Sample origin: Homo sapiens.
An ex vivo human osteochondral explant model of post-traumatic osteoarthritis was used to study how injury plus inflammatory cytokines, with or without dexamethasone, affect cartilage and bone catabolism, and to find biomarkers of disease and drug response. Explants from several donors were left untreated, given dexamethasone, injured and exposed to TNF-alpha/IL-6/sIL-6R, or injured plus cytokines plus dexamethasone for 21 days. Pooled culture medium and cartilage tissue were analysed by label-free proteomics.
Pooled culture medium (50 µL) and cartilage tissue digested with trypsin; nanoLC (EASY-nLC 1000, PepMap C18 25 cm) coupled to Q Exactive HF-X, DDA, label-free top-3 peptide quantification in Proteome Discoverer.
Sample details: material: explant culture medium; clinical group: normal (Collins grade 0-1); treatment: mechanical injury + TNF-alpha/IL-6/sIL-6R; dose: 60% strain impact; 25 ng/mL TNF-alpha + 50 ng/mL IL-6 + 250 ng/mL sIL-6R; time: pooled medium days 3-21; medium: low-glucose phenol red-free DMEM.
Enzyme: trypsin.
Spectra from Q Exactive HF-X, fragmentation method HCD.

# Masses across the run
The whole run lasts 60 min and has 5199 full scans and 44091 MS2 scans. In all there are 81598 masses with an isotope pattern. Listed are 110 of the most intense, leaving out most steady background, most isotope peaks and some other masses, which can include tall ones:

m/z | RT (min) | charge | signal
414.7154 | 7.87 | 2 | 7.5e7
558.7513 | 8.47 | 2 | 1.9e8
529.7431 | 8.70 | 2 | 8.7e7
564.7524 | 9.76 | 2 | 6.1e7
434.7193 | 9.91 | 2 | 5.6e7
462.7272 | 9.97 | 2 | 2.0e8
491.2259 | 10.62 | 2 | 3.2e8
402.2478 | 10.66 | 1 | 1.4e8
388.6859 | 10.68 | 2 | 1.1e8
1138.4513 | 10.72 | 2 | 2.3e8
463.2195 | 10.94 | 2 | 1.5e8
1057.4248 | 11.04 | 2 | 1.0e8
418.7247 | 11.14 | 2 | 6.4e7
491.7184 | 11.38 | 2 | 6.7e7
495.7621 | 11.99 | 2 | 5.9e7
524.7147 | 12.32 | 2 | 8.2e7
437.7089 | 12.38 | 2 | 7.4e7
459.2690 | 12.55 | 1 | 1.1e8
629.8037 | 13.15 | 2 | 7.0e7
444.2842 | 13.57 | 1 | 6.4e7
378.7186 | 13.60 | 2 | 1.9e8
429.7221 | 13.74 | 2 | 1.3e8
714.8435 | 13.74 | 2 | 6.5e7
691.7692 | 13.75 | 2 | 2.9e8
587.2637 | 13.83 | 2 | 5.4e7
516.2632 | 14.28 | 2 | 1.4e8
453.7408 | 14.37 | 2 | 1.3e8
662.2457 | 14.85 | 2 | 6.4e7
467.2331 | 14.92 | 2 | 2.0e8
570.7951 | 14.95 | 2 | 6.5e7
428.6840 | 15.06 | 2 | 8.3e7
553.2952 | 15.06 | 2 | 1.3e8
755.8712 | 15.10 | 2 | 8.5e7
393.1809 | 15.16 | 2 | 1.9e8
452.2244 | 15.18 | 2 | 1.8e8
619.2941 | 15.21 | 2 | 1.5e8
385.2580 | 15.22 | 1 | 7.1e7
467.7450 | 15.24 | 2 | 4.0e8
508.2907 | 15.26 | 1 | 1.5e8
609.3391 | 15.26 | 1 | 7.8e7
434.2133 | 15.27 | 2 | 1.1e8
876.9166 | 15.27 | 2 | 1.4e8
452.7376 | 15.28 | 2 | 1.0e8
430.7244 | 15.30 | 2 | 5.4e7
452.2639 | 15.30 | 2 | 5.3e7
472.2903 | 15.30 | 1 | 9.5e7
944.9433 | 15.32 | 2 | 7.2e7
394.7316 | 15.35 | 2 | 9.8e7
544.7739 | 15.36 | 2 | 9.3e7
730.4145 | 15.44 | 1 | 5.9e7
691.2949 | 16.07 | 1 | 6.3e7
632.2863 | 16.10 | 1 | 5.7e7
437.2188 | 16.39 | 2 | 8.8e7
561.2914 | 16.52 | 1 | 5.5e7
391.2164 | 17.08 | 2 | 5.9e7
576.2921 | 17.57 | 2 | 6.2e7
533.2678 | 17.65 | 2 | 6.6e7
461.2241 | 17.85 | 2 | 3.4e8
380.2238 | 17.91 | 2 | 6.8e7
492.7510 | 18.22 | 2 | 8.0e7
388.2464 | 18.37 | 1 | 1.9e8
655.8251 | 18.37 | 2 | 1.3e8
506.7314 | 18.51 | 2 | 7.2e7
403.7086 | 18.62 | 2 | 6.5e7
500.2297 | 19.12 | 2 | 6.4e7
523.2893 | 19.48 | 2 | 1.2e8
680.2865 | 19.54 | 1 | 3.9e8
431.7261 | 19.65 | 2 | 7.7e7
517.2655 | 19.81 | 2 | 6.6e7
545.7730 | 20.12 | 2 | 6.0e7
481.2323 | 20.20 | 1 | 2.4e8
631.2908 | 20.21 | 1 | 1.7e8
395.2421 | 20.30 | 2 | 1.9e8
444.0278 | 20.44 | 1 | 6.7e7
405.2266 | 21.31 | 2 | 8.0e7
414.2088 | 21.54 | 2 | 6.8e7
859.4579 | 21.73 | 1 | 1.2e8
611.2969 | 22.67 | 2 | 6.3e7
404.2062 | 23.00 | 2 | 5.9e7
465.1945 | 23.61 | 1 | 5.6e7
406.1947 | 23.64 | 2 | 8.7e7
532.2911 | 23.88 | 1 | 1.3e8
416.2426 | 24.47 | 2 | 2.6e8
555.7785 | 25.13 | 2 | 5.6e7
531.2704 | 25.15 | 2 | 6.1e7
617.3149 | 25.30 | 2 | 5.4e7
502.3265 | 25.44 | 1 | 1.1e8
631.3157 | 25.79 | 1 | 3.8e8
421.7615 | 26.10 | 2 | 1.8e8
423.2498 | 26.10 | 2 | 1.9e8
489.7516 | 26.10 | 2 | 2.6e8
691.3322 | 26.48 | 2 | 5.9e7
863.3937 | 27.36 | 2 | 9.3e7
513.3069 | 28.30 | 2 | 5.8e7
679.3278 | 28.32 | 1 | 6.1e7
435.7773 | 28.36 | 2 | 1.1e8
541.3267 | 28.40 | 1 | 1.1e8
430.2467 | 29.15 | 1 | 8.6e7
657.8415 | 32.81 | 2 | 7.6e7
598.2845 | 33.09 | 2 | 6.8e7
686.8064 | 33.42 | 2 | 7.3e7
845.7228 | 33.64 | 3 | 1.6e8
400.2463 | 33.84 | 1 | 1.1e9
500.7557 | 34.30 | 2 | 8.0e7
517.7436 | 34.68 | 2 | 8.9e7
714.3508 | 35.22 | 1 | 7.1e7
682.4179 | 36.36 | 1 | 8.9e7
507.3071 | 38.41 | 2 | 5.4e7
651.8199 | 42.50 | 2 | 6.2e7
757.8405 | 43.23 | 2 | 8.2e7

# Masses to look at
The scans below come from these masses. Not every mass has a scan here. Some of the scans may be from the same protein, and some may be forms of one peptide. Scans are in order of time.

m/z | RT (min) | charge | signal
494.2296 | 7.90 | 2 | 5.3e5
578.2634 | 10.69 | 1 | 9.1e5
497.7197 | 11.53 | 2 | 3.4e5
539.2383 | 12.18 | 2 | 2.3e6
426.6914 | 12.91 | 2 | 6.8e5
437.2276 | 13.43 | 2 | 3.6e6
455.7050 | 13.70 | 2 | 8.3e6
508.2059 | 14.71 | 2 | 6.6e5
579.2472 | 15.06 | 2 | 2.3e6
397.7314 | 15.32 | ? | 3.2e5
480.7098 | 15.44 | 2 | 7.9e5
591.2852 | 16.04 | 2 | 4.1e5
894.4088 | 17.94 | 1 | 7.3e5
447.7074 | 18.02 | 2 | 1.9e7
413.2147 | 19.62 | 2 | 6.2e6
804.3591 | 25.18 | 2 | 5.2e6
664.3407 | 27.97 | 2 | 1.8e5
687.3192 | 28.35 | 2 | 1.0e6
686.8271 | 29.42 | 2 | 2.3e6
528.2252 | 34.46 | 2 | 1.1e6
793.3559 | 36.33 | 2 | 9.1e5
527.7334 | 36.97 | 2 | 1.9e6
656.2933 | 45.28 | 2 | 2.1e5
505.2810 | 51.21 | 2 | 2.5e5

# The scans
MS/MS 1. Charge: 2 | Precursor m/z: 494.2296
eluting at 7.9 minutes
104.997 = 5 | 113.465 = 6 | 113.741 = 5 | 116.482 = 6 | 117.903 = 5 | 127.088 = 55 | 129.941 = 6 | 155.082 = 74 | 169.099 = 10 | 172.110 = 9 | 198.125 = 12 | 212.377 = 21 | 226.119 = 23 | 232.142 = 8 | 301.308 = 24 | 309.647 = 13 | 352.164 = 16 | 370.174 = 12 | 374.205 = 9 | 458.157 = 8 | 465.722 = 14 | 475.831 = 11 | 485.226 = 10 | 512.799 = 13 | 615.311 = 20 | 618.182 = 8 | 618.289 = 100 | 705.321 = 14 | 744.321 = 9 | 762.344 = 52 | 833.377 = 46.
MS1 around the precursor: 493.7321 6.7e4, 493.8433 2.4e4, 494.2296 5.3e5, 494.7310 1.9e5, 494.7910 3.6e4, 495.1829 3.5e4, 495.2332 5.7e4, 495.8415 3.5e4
Putative IDs:
1. GPAGSP(ox)GSEGR, probability 0.70
Source protein: Collagen alpha-2(XI) chain (COL11A2, P13942), if the peptide is right
Peaks accounted for:
127.088  a2+
155.082  b2+
169.099  internal PA
198.125  a3+
226.119  b3+
232.142  y2+
309.647  y6++
352.164  b5-H2O+
370.174  b5+
465.722  y10++
485.226  precursor-H2O++
618.289  y6+
705.321  y7+
762.344  y8+
833.377  y9+

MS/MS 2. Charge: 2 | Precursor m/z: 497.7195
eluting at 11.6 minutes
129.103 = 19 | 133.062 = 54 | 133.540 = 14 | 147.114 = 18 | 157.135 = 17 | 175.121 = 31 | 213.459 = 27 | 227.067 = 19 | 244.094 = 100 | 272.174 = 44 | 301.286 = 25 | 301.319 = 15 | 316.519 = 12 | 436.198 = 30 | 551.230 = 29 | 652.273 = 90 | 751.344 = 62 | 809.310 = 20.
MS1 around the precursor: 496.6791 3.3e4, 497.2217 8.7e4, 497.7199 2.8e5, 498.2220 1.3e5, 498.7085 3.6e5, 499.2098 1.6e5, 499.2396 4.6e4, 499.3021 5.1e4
Putative IDs:
1. DQVTDTC(cam)R, probability 0.99
Source protein: Carbohydrate sulfotransferase 11 (CHST11, Q9NPF2)
Peaks accounted for:
175.121  y1+
227.067  b2-NH3+
244.094  b2+
436.198  y3+
551.230  y4+
652.273  y5+
751.344  y6+

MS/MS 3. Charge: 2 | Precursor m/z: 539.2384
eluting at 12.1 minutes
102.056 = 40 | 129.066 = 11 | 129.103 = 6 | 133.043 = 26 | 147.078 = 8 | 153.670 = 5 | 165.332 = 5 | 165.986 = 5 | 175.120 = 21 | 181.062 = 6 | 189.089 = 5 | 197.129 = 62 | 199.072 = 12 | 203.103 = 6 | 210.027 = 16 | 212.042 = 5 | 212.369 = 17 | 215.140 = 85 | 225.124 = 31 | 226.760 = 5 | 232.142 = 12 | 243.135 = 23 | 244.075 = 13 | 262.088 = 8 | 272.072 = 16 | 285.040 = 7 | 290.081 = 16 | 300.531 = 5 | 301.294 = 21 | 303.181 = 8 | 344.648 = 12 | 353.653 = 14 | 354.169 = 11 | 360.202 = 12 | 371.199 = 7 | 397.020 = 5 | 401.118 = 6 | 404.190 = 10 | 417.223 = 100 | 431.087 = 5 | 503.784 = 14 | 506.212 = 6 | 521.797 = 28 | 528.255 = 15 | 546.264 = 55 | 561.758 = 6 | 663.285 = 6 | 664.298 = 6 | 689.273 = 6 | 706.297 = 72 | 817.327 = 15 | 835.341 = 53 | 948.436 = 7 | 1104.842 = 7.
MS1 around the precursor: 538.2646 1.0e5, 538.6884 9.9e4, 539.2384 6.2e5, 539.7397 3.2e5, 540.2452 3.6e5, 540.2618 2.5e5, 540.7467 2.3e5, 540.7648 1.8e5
Putative IDs:
1. ELEC(cam)EGGQR, probability 0.99
Source protein: Collagen alpha-2(XI) chain (COL11A2, P13942)
Peaks accounted for:
102.056  a1+
133.043  C(cam) immonium
175.120  y1+
215.140  a2+
225.124  b2-H2O+
243.135  b2+
262.088  internal EC(cam)-CO
272.072  internal EC(cam)-H2O
290.081  internal EC(cam)
303.181  y2+
344.648  y6-H2O++
353.653  y6++
354.169  b3-H2O+
360.202  y3+
417.223  y4+
528.255  y5-H2O+
546.264  y5+
689.273  y6-NH3+
706.297  y6+
817.327  y7-H2O+
835.341  y7+

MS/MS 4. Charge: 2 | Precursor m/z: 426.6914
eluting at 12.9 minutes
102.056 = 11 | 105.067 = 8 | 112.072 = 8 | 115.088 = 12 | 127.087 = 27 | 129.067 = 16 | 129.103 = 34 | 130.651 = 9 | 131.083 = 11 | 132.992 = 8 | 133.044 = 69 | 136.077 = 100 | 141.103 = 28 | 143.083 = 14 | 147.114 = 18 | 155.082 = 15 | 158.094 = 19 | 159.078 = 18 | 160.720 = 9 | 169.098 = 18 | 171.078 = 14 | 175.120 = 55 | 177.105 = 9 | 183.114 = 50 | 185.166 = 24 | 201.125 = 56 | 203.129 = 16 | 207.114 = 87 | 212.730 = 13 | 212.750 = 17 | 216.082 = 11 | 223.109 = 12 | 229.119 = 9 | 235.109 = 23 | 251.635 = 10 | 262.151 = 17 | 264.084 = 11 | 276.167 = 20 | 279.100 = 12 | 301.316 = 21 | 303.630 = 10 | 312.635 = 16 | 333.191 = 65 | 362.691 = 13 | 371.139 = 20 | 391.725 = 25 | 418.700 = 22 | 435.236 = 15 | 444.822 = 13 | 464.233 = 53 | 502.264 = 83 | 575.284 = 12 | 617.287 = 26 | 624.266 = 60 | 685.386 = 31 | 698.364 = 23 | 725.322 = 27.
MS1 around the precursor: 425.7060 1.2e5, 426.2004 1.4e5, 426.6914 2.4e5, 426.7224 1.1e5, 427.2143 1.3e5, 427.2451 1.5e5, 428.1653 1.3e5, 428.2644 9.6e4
Putative IDs:
1. EVC(cam)MASR, probability 0.98
Source protein: Protein shisa-5 (SHISA5, Q8N114)
Peaks accounted for:
102.056  a1+
133.044  C(cam) immonium
158.094  y1-NH3+
175.120  y1+
201.125  a2+
229.119  b2+
262.151  y2+
303.630  y5-H2O++
312.635  y5++
333.191  y3+
371.139  b3-H2O+
464.233  y4+
624.266  y5+

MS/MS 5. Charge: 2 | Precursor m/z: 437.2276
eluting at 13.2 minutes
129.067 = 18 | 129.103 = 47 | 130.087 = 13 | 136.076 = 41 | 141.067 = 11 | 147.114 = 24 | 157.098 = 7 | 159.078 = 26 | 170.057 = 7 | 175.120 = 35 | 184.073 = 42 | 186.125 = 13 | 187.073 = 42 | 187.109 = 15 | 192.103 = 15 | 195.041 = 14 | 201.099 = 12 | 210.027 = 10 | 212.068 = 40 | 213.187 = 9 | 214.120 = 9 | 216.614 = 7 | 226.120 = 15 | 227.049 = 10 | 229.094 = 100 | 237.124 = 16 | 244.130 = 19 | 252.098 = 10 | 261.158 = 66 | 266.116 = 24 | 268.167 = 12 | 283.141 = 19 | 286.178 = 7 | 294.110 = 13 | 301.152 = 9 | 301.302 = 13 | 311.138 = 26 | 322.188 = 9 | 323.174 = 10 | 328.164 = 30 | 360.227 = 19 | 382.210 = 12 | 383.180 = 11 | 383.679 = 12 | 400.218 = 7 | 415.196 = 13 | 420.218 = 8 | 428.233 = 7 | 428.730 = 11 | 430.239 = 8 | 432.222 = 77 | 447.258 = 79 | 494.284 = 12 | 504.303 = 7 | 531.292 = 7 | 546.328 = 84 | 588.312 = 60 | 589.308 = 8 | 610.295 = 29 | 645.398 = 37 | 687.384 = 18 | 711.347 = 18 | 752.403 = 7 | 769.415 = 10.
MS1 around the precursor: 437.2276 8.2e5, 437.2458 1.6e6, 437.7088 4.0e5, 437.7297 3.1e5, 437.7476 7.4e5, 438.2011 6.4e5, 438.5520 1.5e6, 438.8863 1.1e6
Putative IDs:
1. GEVGVP(ox)GSR, probability 0.70
Source protein: Collagen alpha-2(XI) chain (COL11A2, P13942), if the peptide is right
Peaks accounted for:
159.078  a2+
175.120  y1+
187.073  b2+
216.614  y4++
415.196  y4-NH3+
432.222  y4+
531.292  y5+
588.312  y6+
687.384  y7+

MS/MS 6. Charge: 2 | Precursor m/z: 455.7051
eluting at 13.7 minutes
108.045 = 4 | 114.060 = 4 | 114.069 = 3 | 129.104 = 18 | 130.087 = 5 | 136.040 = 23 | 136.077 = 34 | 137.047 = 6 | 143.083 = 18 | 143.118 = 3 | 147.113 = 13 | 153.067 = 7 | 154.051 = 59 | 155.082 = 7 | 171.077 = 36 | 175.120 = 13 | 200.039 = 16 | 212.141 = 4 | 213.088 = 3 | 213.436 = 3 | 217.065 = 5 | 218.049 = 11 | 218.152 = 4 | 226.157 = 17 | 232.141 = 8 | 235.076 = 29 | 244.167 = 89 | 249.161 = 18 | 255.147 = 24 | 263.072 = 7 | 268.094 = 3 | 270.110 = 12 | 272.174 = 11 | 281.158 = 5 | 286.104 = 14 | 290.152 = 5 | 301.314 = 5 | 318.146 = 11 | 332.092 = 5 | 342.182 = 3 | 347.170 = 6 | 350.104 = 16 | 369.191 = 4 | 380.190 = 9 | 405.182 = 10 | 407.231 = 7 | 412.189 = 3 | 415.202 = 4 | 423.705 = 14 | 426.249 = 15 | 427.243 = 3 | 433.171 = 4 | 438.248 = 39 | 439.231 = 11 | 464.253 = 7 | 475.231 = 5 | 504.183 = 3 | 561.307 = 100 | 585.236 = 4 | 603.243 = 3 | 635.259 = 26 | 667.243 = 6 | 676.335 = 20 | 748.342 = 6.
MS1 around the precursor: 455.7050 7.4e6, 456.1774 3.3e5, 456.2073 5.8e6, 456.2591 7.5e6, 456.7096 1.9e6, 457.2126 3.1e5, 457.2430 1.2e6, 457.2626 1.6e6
Putative IDs:
1. SM(ox)DPGYPK, probability 0.99
Source protein: Interstitial collagenase (MMP1, P03956)
Peaks accounted for:
129.104  y1-H2O+
130.087  y1-NH3+
136.077  Y immonium
147.113  y1+
171.077  b2-CH4SO+
217.065  b2-H2O+
226.157  y2-H2O+
235.076  b2+
244.167  y2+
270.110  internal DPG
281.158  y5++
286.104  b3-CH4SO+
318.146  internal PGY
332.092  b3-H2O+
350.104  b3+
380.190  y7-CH4SO++
407.231  y3+
412.189  y7++
415.202  internal PGYP
423.705  precursor-CH4SO++
433.171  internal DPGY
464.253  y4+
504.183  b5+
561.307  y5+
603.243  b6-CH4SO+
667.243  b6+
676.335  y6+

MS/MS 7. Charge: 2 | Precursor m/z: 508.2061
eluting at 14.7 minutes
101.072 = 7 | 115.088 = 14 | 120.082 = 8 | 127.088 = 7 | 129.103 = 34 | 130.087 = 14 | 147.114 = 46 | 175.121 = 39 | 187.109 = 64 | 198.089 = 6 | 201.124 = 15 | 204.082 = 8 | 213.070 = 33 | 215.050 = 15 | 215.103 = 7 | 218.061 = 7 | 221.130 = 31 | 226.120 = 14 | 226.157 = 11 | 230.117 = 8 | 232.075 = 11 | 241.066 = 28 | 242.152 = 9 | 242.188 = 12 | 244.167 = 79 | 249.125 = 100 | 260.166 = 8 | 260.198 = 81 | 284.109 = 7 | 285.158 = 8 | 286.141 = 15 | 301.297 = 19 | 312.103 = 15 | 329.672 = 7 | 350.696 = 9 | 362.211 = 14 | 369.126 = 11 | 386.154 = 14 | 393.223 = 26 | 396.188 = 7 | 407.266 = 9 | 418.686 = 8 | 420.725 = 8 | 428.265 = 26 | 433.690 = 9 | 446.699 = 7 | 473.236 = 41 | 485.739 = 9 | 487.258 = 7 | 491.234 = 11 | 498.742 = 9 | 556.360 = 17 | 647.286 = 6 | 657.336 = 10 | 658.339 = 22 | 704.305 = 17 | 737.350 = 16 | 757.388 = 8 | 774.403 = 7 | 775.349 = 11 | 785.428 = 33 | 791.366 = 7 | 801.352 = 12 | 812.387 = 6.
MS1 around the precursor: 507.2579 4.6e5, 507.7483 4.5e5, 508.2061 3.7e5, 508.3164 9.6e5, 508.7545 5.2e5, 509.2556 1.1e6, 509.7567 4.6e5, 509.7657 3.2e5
Putative IDs:
1. C(pyrocam)PAGC(cam)QDPK, probability 0.75
Source protein: Vitrin (VIT, Q6UXI7), if the peptide is right
Peaks accounted for:
101.072  Q immonium
129.103  y1-H2O+
130.087  y1-NH3+
147.114  y1+
213.070  a2+
226.120  internal PAG
226.157  y2-H2O+
241.066  b2+
244.167  y2+
284.109  a3+
312.103  b3+
369.126  b4+
386.154  internal PAGC(cam)
487.258  y4+
647.286  y5+
704.305  y6+
775.349  y7+

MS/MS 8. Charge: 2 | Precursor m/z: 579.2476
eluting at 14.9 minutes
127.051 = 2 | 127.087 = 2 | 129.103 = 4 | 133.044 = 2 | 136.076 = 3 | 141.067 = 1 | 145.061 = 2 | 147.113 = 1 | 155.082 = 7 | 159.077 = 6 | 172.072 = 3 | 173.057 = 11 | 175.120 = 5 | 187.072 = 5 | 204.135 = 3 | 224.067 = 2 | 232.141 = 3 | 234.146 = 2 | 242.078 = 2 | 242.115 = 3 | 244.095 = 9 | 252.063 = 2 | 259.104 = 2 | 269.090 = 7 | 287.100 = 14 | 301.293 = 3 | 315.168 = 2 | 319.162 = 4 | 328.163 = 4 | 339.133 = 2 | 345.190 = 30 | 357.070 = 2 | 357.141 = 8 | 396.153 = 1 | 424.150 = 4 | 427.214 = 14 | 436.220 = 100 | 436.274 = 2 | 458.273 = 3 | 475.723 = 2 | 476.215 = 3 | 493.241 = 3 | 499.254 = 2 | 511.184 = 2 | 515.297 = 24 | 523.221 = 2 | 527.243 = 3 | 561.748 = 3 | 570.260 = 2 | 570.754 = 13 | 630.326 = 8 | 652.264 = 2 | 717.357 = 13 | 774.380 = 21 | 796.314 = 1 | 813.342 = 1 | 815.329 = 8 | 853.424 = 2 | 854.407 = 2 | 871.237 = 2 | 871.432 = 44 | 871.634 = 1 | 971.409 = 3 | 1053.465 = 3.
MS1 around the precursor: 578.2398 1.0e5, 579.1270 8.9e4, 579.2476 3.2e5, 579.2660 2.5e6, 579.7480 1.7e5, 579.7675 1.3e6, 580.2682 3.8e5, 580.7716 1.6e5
Putative IDs:
1. DAGVYEC(cam)ESK, probability 0.90
Source protein: Vascular cell adhesion protein 1 (VCAM1, P19320)
Peaks accounted for:
129.103  y1-H2O+
133.044  C(cam) immonium
136.076  Y immonium
147.113  y1+
159.077  a2+
187.072  b2+
234.146  y2+
244.095  b3+
523.221  y4+
652.264  y5+
815.329  y6+

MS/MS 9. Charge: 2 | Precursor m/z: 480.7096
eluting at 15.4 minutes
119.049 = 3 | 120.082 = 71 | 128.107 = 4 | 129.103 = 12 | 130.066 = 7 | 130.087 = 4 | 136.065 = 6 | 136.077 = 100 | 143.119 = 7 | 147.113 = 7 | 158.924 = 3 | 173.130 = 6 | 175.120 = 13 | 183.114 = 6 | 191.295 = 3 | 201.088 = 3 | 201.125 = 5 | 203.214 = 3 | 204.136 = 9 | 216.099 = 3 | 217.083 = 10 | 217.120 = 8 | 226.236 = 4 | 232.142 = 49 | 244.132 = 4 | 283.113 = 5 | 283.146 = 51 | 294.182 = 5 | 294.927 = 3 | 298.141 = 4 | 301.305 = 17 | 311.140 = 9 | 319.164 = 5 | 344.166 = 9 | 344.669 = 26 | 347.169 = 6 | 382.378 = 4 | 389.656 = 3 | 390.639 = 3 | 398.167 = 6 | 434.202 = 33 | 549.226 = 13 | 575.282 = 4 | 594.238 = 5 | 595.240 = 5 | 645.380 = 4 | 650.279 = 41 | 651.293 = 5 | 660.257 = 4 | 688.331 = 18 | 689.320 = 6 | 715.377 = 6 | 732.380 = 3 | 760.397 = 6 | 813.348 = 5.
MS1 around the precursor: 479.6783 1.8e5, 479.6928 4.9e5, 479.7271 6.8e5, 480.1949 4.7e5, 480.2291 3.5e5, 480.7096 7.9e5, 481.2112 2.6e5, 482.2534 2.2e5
Putative IDs:
1. FYTDSN(deam)GR, probability 0.99
Source protein: Lysosomal alpha-mannosidase (MAN2B1, O00754)
Peaks accounted for:
120.082  F immonium
136.077  Y immonium
175.120  y1+
217.083  internal TD
232.142  y2+
283.146  a2+
311.140  b2+
347.169  y3+
398.167  y7-H2O++
434.202  y4+
549.226  y5+
650.279  y6+
813.348  y7+

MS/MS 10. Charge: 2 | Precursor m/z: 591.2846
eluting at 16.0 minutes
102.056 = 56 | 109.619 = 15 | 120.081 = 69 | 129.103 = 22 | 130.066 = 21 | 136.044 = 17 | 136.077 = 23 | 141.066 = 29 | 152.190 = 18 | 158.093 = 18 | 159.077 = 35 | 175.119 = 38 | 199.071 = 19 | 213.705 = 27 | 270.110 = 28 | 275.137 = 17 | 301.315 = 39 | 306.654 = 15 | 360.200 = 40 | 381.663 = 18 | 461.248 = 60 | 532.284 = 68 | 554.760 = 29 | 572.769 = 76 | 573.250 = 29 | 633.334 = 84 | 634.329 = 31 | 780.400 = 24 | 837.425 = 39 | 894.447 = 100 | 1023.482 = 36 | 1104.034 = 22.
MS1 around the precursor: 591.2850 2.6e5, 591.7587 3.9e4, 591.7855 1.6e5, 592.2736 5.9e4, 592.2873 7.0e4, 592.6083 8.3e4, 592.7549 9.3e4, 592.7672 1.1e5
Putative IDs:
1. ASEGGFTATGQR, probability 0.99
Source protein: Extracellular matrix protein 1 (ECM1, Q16610)
Peaks accounted for:
102.056  E immonium
120.081  F immonium
141.066  b2-H2O+
158.093  y1-NH3+
159.077  b2+
175.119  y1+
270.110  b3-H2O+
360.200  y3+
461.248  y4+
532.284  y5+
633.334  y6+
780.400  y7+
837.425  y8+
894.447  y9+
1023.482  y10+

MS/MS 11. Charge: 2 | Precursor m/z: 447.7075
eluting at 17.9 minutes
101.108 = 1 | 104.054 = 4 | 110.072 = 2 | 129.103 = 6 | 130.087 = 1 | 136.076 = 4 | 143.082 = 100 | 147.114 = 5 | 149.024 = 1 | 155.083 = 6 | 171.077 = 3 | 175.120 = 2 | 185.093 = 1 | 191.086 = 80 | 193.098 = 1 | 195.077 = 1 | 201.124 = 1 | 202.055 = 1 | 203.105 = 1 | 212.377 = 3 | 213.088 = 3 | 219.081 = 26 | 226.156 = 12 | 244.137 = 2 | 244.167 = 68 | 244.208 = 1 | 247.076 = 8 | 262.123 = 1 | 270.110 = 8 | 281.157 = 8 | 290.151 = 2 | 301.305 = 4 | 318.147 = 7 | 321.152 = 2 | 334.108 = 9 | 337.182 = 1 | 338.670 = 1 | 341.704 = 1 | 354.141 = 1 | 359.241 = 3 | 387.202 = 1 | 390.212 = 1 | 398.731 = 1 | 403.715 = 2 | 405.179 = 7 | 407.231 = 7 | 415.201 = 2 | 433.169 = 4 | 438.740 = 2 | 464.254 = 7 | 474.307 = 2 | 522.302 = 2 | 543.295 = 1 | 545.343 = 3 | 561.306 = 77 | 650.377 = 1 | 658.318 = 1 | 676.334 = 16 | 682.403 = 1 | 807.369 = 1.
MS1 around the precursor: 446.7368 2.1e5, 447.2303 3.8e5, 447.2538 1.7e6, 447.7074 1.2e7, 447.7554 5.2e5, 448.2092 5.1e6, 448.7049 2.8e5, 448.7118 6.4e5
Compared with scan 6, this peptide measures about 16.00 Da lighter. Shared peaks include scan 6's y1+, y2+, y3+, y4+, y5+, y5++ and y6+. Moved by the same mass: that scan's b2+ to 219.081, b3+ to 334.108.
Putative IDs:
1. SMDPGYPK, probability 0.99
Source protein: Interstitial collagenase (MMP1, P03956)
Peaks accounted for:
101.108  K immonium
104.054  M immonium
129.103  y1-H2O+
130.087  y1-NH3+
136.076  Y immonium
147.114  y1+
155.083  internal PG
185.093  internal DP-CO
191.086  a2+
213.088  internal DP
219.081  b2+
226.156  y2-H2O+
244.167  y2+
247.076  internal MD
270.110  internal DPG
281.157  y5++
318.147  internal PGY
334.108  b3+
338.670  y6++
407.231  y3+
415.201  internal PGYP
464.254  y4+
561.306  y5+
658.318  y6-H2O+
676.334  y6+
807.369  y7+

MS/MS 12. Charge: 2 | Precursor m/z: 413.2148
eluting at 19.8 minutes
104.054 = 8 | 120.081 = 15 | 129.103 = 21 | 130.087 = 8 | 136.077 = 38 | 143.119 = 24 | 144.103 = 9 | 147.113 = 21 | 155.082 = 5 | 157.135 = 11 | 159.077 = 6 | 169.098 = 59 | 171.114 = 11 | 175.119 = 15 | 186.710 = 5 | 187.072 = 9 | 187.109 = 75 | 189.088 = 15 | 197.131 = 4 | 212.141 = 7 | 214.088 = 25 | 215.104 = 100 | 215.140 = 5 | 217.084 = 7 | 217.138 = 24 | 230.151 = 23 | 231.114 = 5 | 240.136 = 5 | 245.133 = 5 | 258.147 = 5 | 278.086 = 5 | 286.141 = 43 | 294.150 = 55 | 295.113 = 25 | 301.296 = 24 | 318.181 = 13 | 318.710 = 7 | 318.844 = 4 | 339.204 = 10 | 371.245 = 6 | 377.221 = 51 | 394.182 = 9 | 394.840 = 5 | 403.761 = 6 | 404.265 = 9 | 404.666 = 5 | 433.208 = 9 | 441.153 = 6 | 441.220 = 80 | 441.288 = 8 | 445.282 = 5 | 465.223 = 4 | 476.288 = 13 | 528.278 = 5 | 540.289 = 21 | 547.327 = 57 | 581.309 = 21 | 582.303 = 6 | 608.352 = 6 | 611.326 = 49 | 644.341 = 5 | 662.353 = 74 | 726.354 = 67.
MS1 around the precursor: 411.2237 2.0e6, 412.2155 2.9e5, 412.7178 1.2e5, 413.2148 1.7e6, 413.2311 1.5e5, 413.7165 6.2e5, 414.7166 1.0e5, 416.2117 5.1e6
Putative IDs:
1. VDAVFM(ox)K, probability 0.99
Source protein: Interstitial collagenase (MMP1, P03956)
Peaks accounted for:
104.054  M immonium
120.081  F immonium
129.103  y1-H2O+
130.087  y1-NH3+
143.119  internal AV-CO
147.113  y1+
159.077  internal DA-CO
171.114  internal AV
187.072  internal DA
187.109  a2+
215.104  b2+
230.151  y2-CH4SO+
258.147  a3+
286.141  b3+
294.150  y2+
295.113  internal FM(ox)
318.181  internal AVF
377.221  y3-CH4SO+
394.182  internal VFM(ox)
433.208  internal DAVF
441.220  y3+
465.223  internal AVFM(ox)
476.288  y4-CH4SO+
540.289  y4+
547.327  y5-CH4SO+
611.326  y5+
662.353  y6-CH4SO+
726.354  y6+

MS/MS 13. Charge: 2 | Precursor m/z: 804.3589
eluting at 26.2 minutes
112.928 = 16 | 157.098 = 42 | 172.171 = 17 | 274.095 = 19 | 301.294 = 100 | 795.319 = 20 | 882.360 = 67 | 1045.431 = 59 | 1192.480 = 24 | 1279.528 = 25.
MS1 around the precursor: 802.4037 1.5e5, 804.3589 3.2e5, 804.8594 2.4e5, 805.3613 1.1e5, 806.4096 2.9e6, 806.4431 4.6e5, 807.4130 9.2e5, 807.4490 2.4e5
Putative IDs:
1. VGATSFYSTC(cam)QSN(deam)GK, probability 0.80
2. VGATSFYSTC(cam)Q(deam)SNGK, probability 0.10
The fragments leave the site open.
Source protein: Complement C1s subcomponent (C1S, P09871)
Fragments explained for the first candidate:
157.098  b2+
795.319  y7+
882.360  y8+
1045.431  y9+
1192.480  y10+
1279.528  y11+

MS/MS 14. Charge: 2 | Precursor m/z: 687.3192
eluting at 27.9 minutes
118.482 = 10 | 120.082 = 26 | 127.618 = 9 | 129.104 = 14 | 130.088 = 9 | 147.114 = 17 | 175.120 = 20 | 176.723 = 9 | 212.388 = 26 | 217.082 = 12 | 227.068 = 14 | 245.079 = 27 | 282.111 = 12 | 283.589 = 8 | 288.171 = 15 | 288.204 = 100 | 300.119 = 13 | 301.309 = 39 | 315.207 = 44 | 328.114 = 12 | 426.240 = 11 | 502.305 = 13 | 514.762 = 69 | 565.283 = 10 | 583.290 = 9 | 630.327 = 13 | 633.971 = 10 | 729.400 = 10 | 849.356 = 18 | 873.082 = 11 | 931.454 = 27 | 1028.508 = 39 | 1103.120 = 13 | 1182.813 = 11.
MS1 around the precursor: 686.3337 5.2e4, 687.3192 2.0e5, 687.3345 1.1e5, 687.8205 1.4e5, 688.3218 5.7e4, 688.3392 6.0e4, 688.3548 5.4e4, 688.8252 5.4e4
Putative IDs:
1. EDTPN(deam)SVWEPAK, probability 0.95
Source protein: Complement C1s subcomponent (C1S, P09871)
Peaks accounted for:
129.104  y1-H2O+
130.088  y1-NH3+
147.114  y1+
217.082  a2+
227.068  b2-H2O+
245.079  b2+
282.111  internal PN(deam)S-H2O
300.119  internal PN(deam)S
315.207  y3+
328.114  b3-H2O+
426.240  y4-H2O+
514.762  y9++
565.283  y10++
630.327  y5+
729.400  y6+
931.454  y8+
1028.508  y9+

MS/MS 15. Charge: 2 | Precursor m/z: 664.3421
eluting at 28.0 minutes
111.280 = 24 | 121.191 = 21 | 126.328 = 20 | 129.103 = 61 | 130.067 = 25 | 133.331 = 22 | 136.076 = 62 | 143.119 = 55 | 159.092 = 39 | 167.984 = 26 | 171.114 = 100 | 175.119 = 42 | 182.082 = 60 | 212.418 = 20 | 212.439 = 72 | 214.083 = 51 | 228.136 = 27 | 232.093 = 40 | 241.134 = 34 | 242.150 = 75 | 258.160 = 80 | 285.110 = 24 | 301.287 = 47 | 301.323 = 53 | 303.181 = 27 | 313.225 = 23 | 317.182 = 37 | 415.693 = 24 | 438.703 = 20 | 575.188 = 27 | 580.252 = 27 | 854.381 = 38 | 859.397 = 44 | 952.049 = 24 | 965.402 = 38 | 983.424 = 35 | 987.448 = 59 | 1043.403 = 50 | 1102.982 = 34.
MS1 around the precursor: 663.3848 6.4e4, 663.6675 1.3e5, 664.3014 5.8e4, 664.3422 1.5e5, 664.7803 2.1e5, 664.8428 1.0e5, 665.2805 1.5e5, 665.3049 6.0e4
Putative IDs:
1. IGAVQYTYEQR, probability 0.99
Source protein: Vitrin (VIT, Q6UXI7)
Peaks accounted for:
136.076  Y immonium
143.119  a2+
171.114  b2+
175.119  y1+
228.136  internal GAV
242.150  b3+
303.181  y2+
859.397  y6+
987.448  y7+

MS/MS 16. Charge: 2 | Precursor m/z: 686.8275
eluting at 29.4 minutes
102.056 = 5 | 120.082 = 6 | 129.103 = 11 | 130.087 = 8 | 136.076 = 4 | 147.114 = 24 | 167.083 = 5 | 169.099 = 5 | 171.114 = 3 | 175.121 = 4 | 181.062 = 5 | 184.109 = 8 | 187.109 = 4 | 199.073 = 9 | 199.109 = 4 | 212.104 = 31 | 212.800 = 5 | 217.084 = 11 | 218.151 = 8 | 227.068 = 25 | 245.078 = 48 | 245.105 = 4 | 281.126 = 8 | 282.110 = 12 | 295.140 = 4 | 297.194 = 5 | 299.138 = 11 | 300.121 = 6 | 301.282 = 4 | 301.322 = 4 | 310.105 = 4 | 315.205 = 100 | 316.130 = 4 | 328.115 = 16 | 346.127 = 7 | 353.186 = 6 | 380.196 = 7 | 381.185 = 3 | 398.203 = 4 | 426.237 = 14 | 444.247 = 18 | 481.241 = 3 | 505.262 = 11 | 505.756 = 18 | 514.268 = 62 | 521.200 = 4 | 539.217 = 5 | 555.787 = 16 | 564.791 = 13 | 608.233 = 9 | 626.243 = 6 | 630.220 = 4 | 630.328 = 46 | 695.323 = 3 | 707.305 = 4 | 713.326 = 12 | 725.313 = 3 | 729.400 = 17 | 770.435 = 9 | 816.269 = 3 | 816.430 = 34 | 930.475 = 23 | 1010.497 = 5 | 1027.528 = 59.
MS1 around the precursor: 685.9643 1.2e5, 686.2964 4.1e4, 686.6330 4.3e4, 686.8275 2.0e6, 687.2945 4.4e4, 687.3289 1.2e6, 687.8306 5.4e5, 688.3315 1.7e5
Against scan 14, the neutral mass is about 0.98 Da lighter. Shared peaks include scan 14's b2+, y1+, y3+, y5+ and y6+. Moved by the same mass, divided by the ion's charge: scan 14's y8+ to 930.475, y9+ to 1027.528, y9++ to 514.268, y10++ to 564.791.
Putative IDs:
1. EDTPNSVWEPAK, probability 0.99
Source protein: Complement C1s subcomponent (C1S, P09871)
Peaks accounted for:
102.056  a1+
129.103  y1-H2O+
130.087  y1-NH3+
147.114  y1+
169.099  internal PA
171.114  internal TP-CO
184.109  internal PN-CO
187.109  internal SV
199.109  internal TP
212.104  internal PN
217.084  a2+
218.151  y2+
227.068  b2-H2O+
245.078  b2+
281.126  internal PNS-H2O
297.194  y3-H2O+
299.138  internal PNS
315.205  y3+
316.130  internal WE
328.115  b3-H2O+
346.127  b3+
398.203  internal PNSV
426.237  y4-H2O+
444.247  y4+
505.262  y9-H2O++
505.756  y9-NH3++
514.268  y9++
539.217  b5-H2O+
555.787  y10-H2O++
564.791  y10++
626.243  b6-H2O+
630.328  y5+
713.326  internal PNSVWE
725.313  b7-H2O+
729.400  y6+
816.430  y7+
930.475  y8+
1010.497  y9-NH3+
1027.528  y9+

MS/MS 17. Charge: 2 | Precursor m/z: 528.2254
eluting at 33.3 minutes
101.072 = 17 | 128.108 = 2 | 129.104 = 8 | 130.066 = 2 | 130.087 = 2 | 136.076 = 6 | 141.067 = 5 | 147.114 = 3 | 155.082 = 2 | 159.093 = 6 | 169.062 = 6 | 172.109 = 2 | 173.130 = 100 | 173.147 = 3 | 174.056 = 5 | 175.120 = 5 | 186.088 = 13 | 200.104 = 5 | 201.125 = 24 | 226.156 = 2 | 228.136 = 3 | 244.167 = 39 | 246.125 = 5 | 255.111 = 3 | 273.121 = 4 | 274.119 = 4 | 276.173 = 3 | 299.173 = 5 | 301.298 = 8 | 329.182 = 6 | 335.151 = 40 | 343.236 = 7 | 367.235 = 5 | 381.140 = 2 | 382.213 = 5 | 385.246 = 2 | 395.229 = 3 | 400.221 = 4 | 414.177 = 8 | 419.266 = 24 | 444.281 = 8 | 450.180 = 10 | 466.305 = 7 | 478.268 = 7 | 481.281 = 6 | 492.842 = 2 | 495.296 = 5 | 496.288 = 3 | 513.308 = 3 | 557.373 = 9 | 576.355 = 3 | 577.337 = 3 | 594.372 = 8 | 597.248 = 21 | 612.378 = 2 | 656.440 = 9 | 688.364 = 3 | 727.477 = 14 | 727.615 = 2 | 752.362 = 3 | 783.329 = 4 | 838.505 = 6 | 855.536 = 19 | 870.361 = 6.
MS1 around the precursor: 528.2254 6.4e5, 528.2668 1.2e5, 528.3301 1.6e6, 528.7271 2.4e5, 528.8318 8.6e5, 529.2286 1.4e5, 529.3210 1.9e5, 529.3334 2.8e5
Putative IDs:
1. ANSWFN(deam)C(cam)R, probability 0.99
Source protein: Interstitial collagenase (MMP1, P03956)
Peaks accounted for:
159.093  W immonium
169.062  b2-NH3+
175.120  y1+
186.088  b2+
255.111  b3-H2O+
273.121  b3+
335.151  y2+
450.180  y3+
597.248  y4+
783.329  y5+
870.361  y6+

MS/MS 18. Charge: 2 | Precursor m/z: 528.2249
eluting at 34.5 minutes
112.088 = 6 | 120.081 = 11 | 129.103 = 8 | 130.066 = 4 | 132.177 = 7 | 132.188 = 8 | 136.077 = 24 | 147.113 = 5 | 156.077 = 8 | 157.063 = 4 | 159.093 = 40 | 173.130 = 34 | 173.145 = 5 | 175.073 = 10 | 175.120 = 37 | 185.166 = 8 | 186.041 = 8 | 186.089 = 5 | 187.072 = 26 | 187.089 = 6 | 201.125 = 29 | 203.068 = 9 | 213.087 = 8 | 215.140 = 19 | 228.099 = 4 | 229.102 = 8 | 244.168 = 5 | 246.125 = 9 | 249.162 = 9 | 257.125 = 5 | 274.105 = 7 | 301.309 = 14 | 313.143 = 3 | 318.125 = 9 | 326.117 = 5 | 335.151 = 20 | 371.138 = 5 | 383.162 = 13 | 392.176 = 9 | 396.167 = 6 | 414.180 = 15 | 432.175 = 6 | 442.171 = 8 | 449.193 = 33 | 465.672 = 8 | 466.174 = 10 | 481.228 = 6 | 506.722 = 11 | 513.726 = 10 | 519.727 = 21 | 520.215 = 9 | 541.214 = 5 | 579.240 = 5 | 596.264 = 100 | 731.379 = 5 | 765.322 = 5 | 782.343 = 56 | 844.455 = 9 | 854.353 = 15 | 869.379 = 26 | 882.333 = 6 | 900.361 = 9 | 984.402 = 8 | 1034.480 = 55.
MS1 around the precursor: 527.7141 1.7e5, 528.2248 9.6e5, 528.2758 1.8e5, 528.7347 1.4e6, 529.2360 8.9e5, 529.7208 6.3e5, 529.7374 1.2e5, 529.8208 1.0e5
Putative IDs:
1. AN(deam)SWFNC(cam)R, probability 0.99
Source protein: Interstitial collagenase (MMP1, P03956)
Peaks accounted for:
112.088  R-NH3 immonium
120.081  F immonium
159.093  W immonium
175.073  internal N(deam)S-CO
175.120  y1+
187.072  b2+
203.068  internal N(deam)S
274.105  b3+
318.125  y2-NH3+
335.151  y2+
383.162  y5-NH3++
442.171  b4-H2O+
449.193  y3+
579.240  y4-NH3+
596.264  y4+
765.322  y5-NH3+
782.343  y5+
869.379  y6+
984.402  y7+

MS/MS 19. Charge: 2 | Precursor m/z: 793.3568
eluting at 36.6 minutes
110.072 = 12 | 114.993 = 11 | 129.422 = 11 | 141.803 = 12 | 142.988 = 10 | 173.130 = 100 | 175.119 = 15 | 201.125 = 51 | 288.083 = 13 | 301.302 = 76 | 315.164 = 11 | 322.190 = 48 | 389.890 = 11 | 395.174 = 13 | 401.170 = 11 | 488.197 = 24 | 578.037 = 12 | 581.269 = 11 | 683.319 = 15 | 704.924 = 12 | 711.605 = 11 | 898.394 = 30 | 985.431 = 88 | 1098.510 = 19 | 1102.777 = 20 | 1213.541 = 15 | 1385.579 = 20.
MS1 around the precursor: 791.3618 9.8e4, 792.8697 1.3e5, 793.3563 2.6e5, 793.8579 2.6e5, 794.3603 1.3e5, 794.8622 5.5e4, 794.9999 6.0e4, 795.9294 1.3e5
Putative IDs:
1. SLGDDISSETSGDFR, probability 0.99
Source protein: Annexin A3 (ANXA3, P12429)
Peaks accounted for:
173.130  a2+
175.119  y1+
201.125  b2+
288.083  internal GDD
322.190  y2+
401.170  internal LGDD
488.197  b5+
581.269  y5+
898.394  y8+
985.431  y9+
1098.510  y10+
1213.541  y11+
1385.579  y13+

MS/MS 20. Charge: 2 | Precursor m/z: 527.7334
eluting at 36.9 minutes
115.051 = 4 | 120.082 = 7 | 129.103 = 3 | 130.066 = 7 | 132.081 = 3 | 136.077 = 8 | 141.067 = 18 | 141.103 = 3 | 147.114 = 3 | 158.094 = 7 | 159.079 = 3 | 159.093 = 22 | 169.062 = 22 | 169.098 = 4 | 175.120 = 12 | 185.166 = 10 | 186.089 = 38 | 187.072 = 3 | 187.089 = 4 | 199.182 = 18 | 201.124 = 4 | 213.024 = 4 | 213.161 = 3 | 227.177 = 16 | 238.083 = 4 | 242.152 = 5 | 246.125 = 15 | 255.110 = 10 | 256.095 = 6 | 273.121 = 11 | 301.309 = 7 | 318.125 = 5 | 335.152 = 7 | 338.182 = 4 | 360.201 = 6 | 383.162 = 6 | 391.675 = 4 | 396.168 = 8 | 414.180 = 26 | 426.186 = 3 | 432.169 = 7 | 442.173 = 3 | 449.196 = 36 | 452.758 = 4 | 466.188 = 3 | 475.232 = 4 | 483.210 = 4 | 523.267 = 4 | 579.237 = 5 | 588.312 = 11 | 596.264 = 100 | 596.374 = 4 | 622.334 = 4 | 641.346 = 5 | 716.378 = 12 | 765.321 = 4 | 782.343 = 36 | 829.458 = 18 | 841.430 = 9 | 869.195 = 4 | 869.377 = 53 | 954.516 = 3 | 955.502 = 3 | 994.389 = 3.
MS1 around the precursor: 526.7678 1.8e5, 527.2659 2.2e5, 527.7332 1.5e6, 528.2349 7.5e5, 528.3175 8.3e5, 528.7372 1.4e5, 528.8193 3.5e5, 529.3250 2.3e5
Compared with scan 18, the neutral mass is about 0.98 Da lighter. The peaks in common include that scan's y1+, y2+, y3+, y4+, y5+ and y6+. Shifted by that mass: scan 18's b2+ to 186.089, b3+ to 273.121.
Putative IDs:
1. ANSWFNC(cam)R, probability 0.99
Source protein: Interstitial collagenase (MMP1, P03956)
Peaks accounted for:
120.082  F immonium
158.094  a2+
159.093  W immonium
169.062  b2-NH3+
175.120  y1+
186.089  b2+
255.110  b3-H2O+
256.095  b3-NH3+
273.121  b3+
318.125  y2-NH3+
335.152  y2+
383.162  y5-NH3++
391.675  y5++
426.186  y6-H2O++
432.169  y3-NH3+
442.173  b4-NH3+
449.196  y3+
483.210  y7-H2O++
579.237  y4-NH3+
596.264  y4+
765.321  y5-NH3+
782.343  y5+
869.377  y6+

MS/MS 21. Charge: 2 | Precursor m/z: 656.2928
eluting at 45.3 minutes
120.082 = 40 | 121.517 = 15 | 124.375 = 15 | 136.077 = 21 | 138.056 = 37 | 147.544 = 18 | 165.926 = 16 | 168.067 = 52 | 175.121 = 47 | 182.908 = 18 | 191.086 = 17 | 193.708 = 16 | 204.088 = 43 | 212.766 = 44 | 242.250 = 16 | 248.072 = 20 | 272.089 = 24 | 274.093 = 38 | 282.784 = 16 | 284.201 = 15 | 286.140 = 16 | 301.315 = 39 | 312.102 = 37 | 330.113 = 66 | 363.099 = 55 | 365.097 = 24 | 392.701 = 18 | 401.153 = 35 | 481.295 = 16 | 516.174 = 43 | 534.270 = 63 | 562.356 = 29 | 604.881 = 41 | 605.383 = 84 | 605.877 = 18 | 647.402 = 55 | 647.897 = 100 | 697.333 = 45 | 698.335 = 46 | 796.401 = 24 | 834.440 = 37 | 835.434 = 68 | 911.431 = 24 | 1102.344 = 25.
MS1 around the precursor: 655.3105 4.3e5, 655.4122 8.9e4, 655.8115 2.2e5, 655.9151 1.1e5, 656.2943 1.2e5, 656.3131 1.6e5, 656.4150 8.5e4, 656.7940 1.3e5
Putative IDs:
1. C(pyrocam)SVADVYPFDR, probability 0.70
Source protein: Vascular cell adhesion protein 1 (VCAM1, P19320), if the peptide is right
Peaks accounted for:
120.082  F immonium
136.077  Y immonium
175.121  y1+
286.140  internal VAD
312.102  b3-H2O+
330.113  b3+
401.153  b4+
516.174  b5+
534.270  y4+
697.333  y5+
796.401  y6+
911.431  y7+

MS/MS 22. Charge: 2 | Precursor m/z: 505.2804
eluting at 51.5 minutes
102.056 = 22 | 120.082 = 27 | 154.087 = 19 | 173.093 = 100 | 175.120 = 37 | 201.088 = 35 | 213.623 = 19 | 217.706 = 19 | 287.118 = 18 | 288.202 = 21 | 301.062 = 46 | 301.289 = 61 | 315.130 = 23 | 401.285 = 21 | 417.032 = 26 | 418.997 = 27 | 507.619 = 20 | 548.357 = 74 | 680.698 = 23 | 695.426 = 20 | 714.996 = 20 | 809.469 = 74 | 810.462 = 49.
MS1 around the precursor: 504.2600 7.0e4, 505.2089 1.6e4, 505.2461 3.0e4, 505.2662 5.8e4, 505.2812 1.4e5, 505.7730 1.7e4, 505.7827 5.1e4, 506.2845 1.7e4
Putative IDs:
1. AENFFILR, probability 0.99
Source protein: Actin-related protein 2/3 complex subunit 4 (ARPC4, P59998)
Peaks accounted for:
102.056  E immonium
120.082  F immonium
173.093  a2+
175.120  y1+
201.088  b2+
288.202  y2+
315.130  b3+
401.285  y3+
548.357  y4+
695.426  y5+
809.469  y6+

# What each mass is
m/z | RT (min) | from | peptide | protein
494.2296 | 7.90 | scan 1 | GPAGSP(ox)GSEGR (uncertain) | COL11A2, if the peptide is right
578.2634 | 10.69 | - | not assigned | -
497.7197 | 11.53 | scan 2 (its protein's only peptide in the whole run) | DQVTDTC(cam)R | CHST11 (rests on one peptide)
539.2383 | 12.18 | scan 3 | ELEC(cam)EGGQR | COL11A2
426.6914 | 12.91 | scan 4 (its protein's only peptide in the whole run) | EVC(cam)MASR | SHISA5 (rests on one peptide)
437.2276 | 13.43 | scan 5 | GEVGVP(ox)GSR (uncertain) | COL11A2, if the peptide is right
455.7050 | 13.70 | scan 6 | SM(ox)DPGYPK | MMP1
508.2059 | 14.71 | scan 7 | C(pyrocam)PAGC(cam)QDPK (uncertain) | VIT, if the peptide is right
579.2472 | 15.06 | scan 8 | DAGVYEC(cam)ESK | VCAM1
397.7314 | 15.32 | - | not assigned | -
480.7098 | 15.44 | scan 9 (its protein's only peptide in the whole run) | FYTDSN(deam)GR | MAN2B1 (rests on one peptide)
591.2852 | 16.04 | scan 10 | ASEGGFTATGQR | ECM1
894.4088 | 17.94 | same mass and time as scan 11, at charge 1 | SMDPGYPK | MMP1
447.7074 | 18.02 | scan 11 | SMDPGYPK | MMP1
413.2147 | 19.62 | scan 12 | VDAVFM(ox)K | MMP1
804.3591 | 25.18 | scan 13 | VGATSFYSTC(cam)QSN(deam)GK (site uncertain) | C1S
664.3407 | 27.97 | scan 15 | IGAVQYTYEQR | VIT
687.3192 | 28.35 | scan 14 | EDTPN(deam)SVWEPAK | C1S
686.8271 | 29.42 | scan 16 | EDTPNSVWEPAK | C1S
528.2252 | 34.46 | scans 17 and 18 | ANSWFN(deam)C(cam)R | MMP1
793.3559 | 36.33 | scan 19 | SLGDDISSETSGDFR | ANXA3
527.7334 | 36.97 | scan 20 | ANSWFNC(cam)R | MMP1
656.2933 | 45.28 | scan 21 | C(pyrocam)SVADVYPFDR (uncertain) | VCAM1, if the peptide is right
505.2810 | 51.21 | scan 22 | AENFFILR | ARPC4

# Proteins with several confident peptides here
- Scans 6, 11, 12, 17, 18 and 20: 3 peptides of Interstitial collagenase (MMP1, P03956). These scans cover residues 406-413, 426-432 and 460-467 of its 469 residues.
- Scans 13, 14 and 16: 2 peptides of Complement C1s subcomponent (C1S, P09871). These scans cover residues 297-308 and 332-346 of its 688 residues.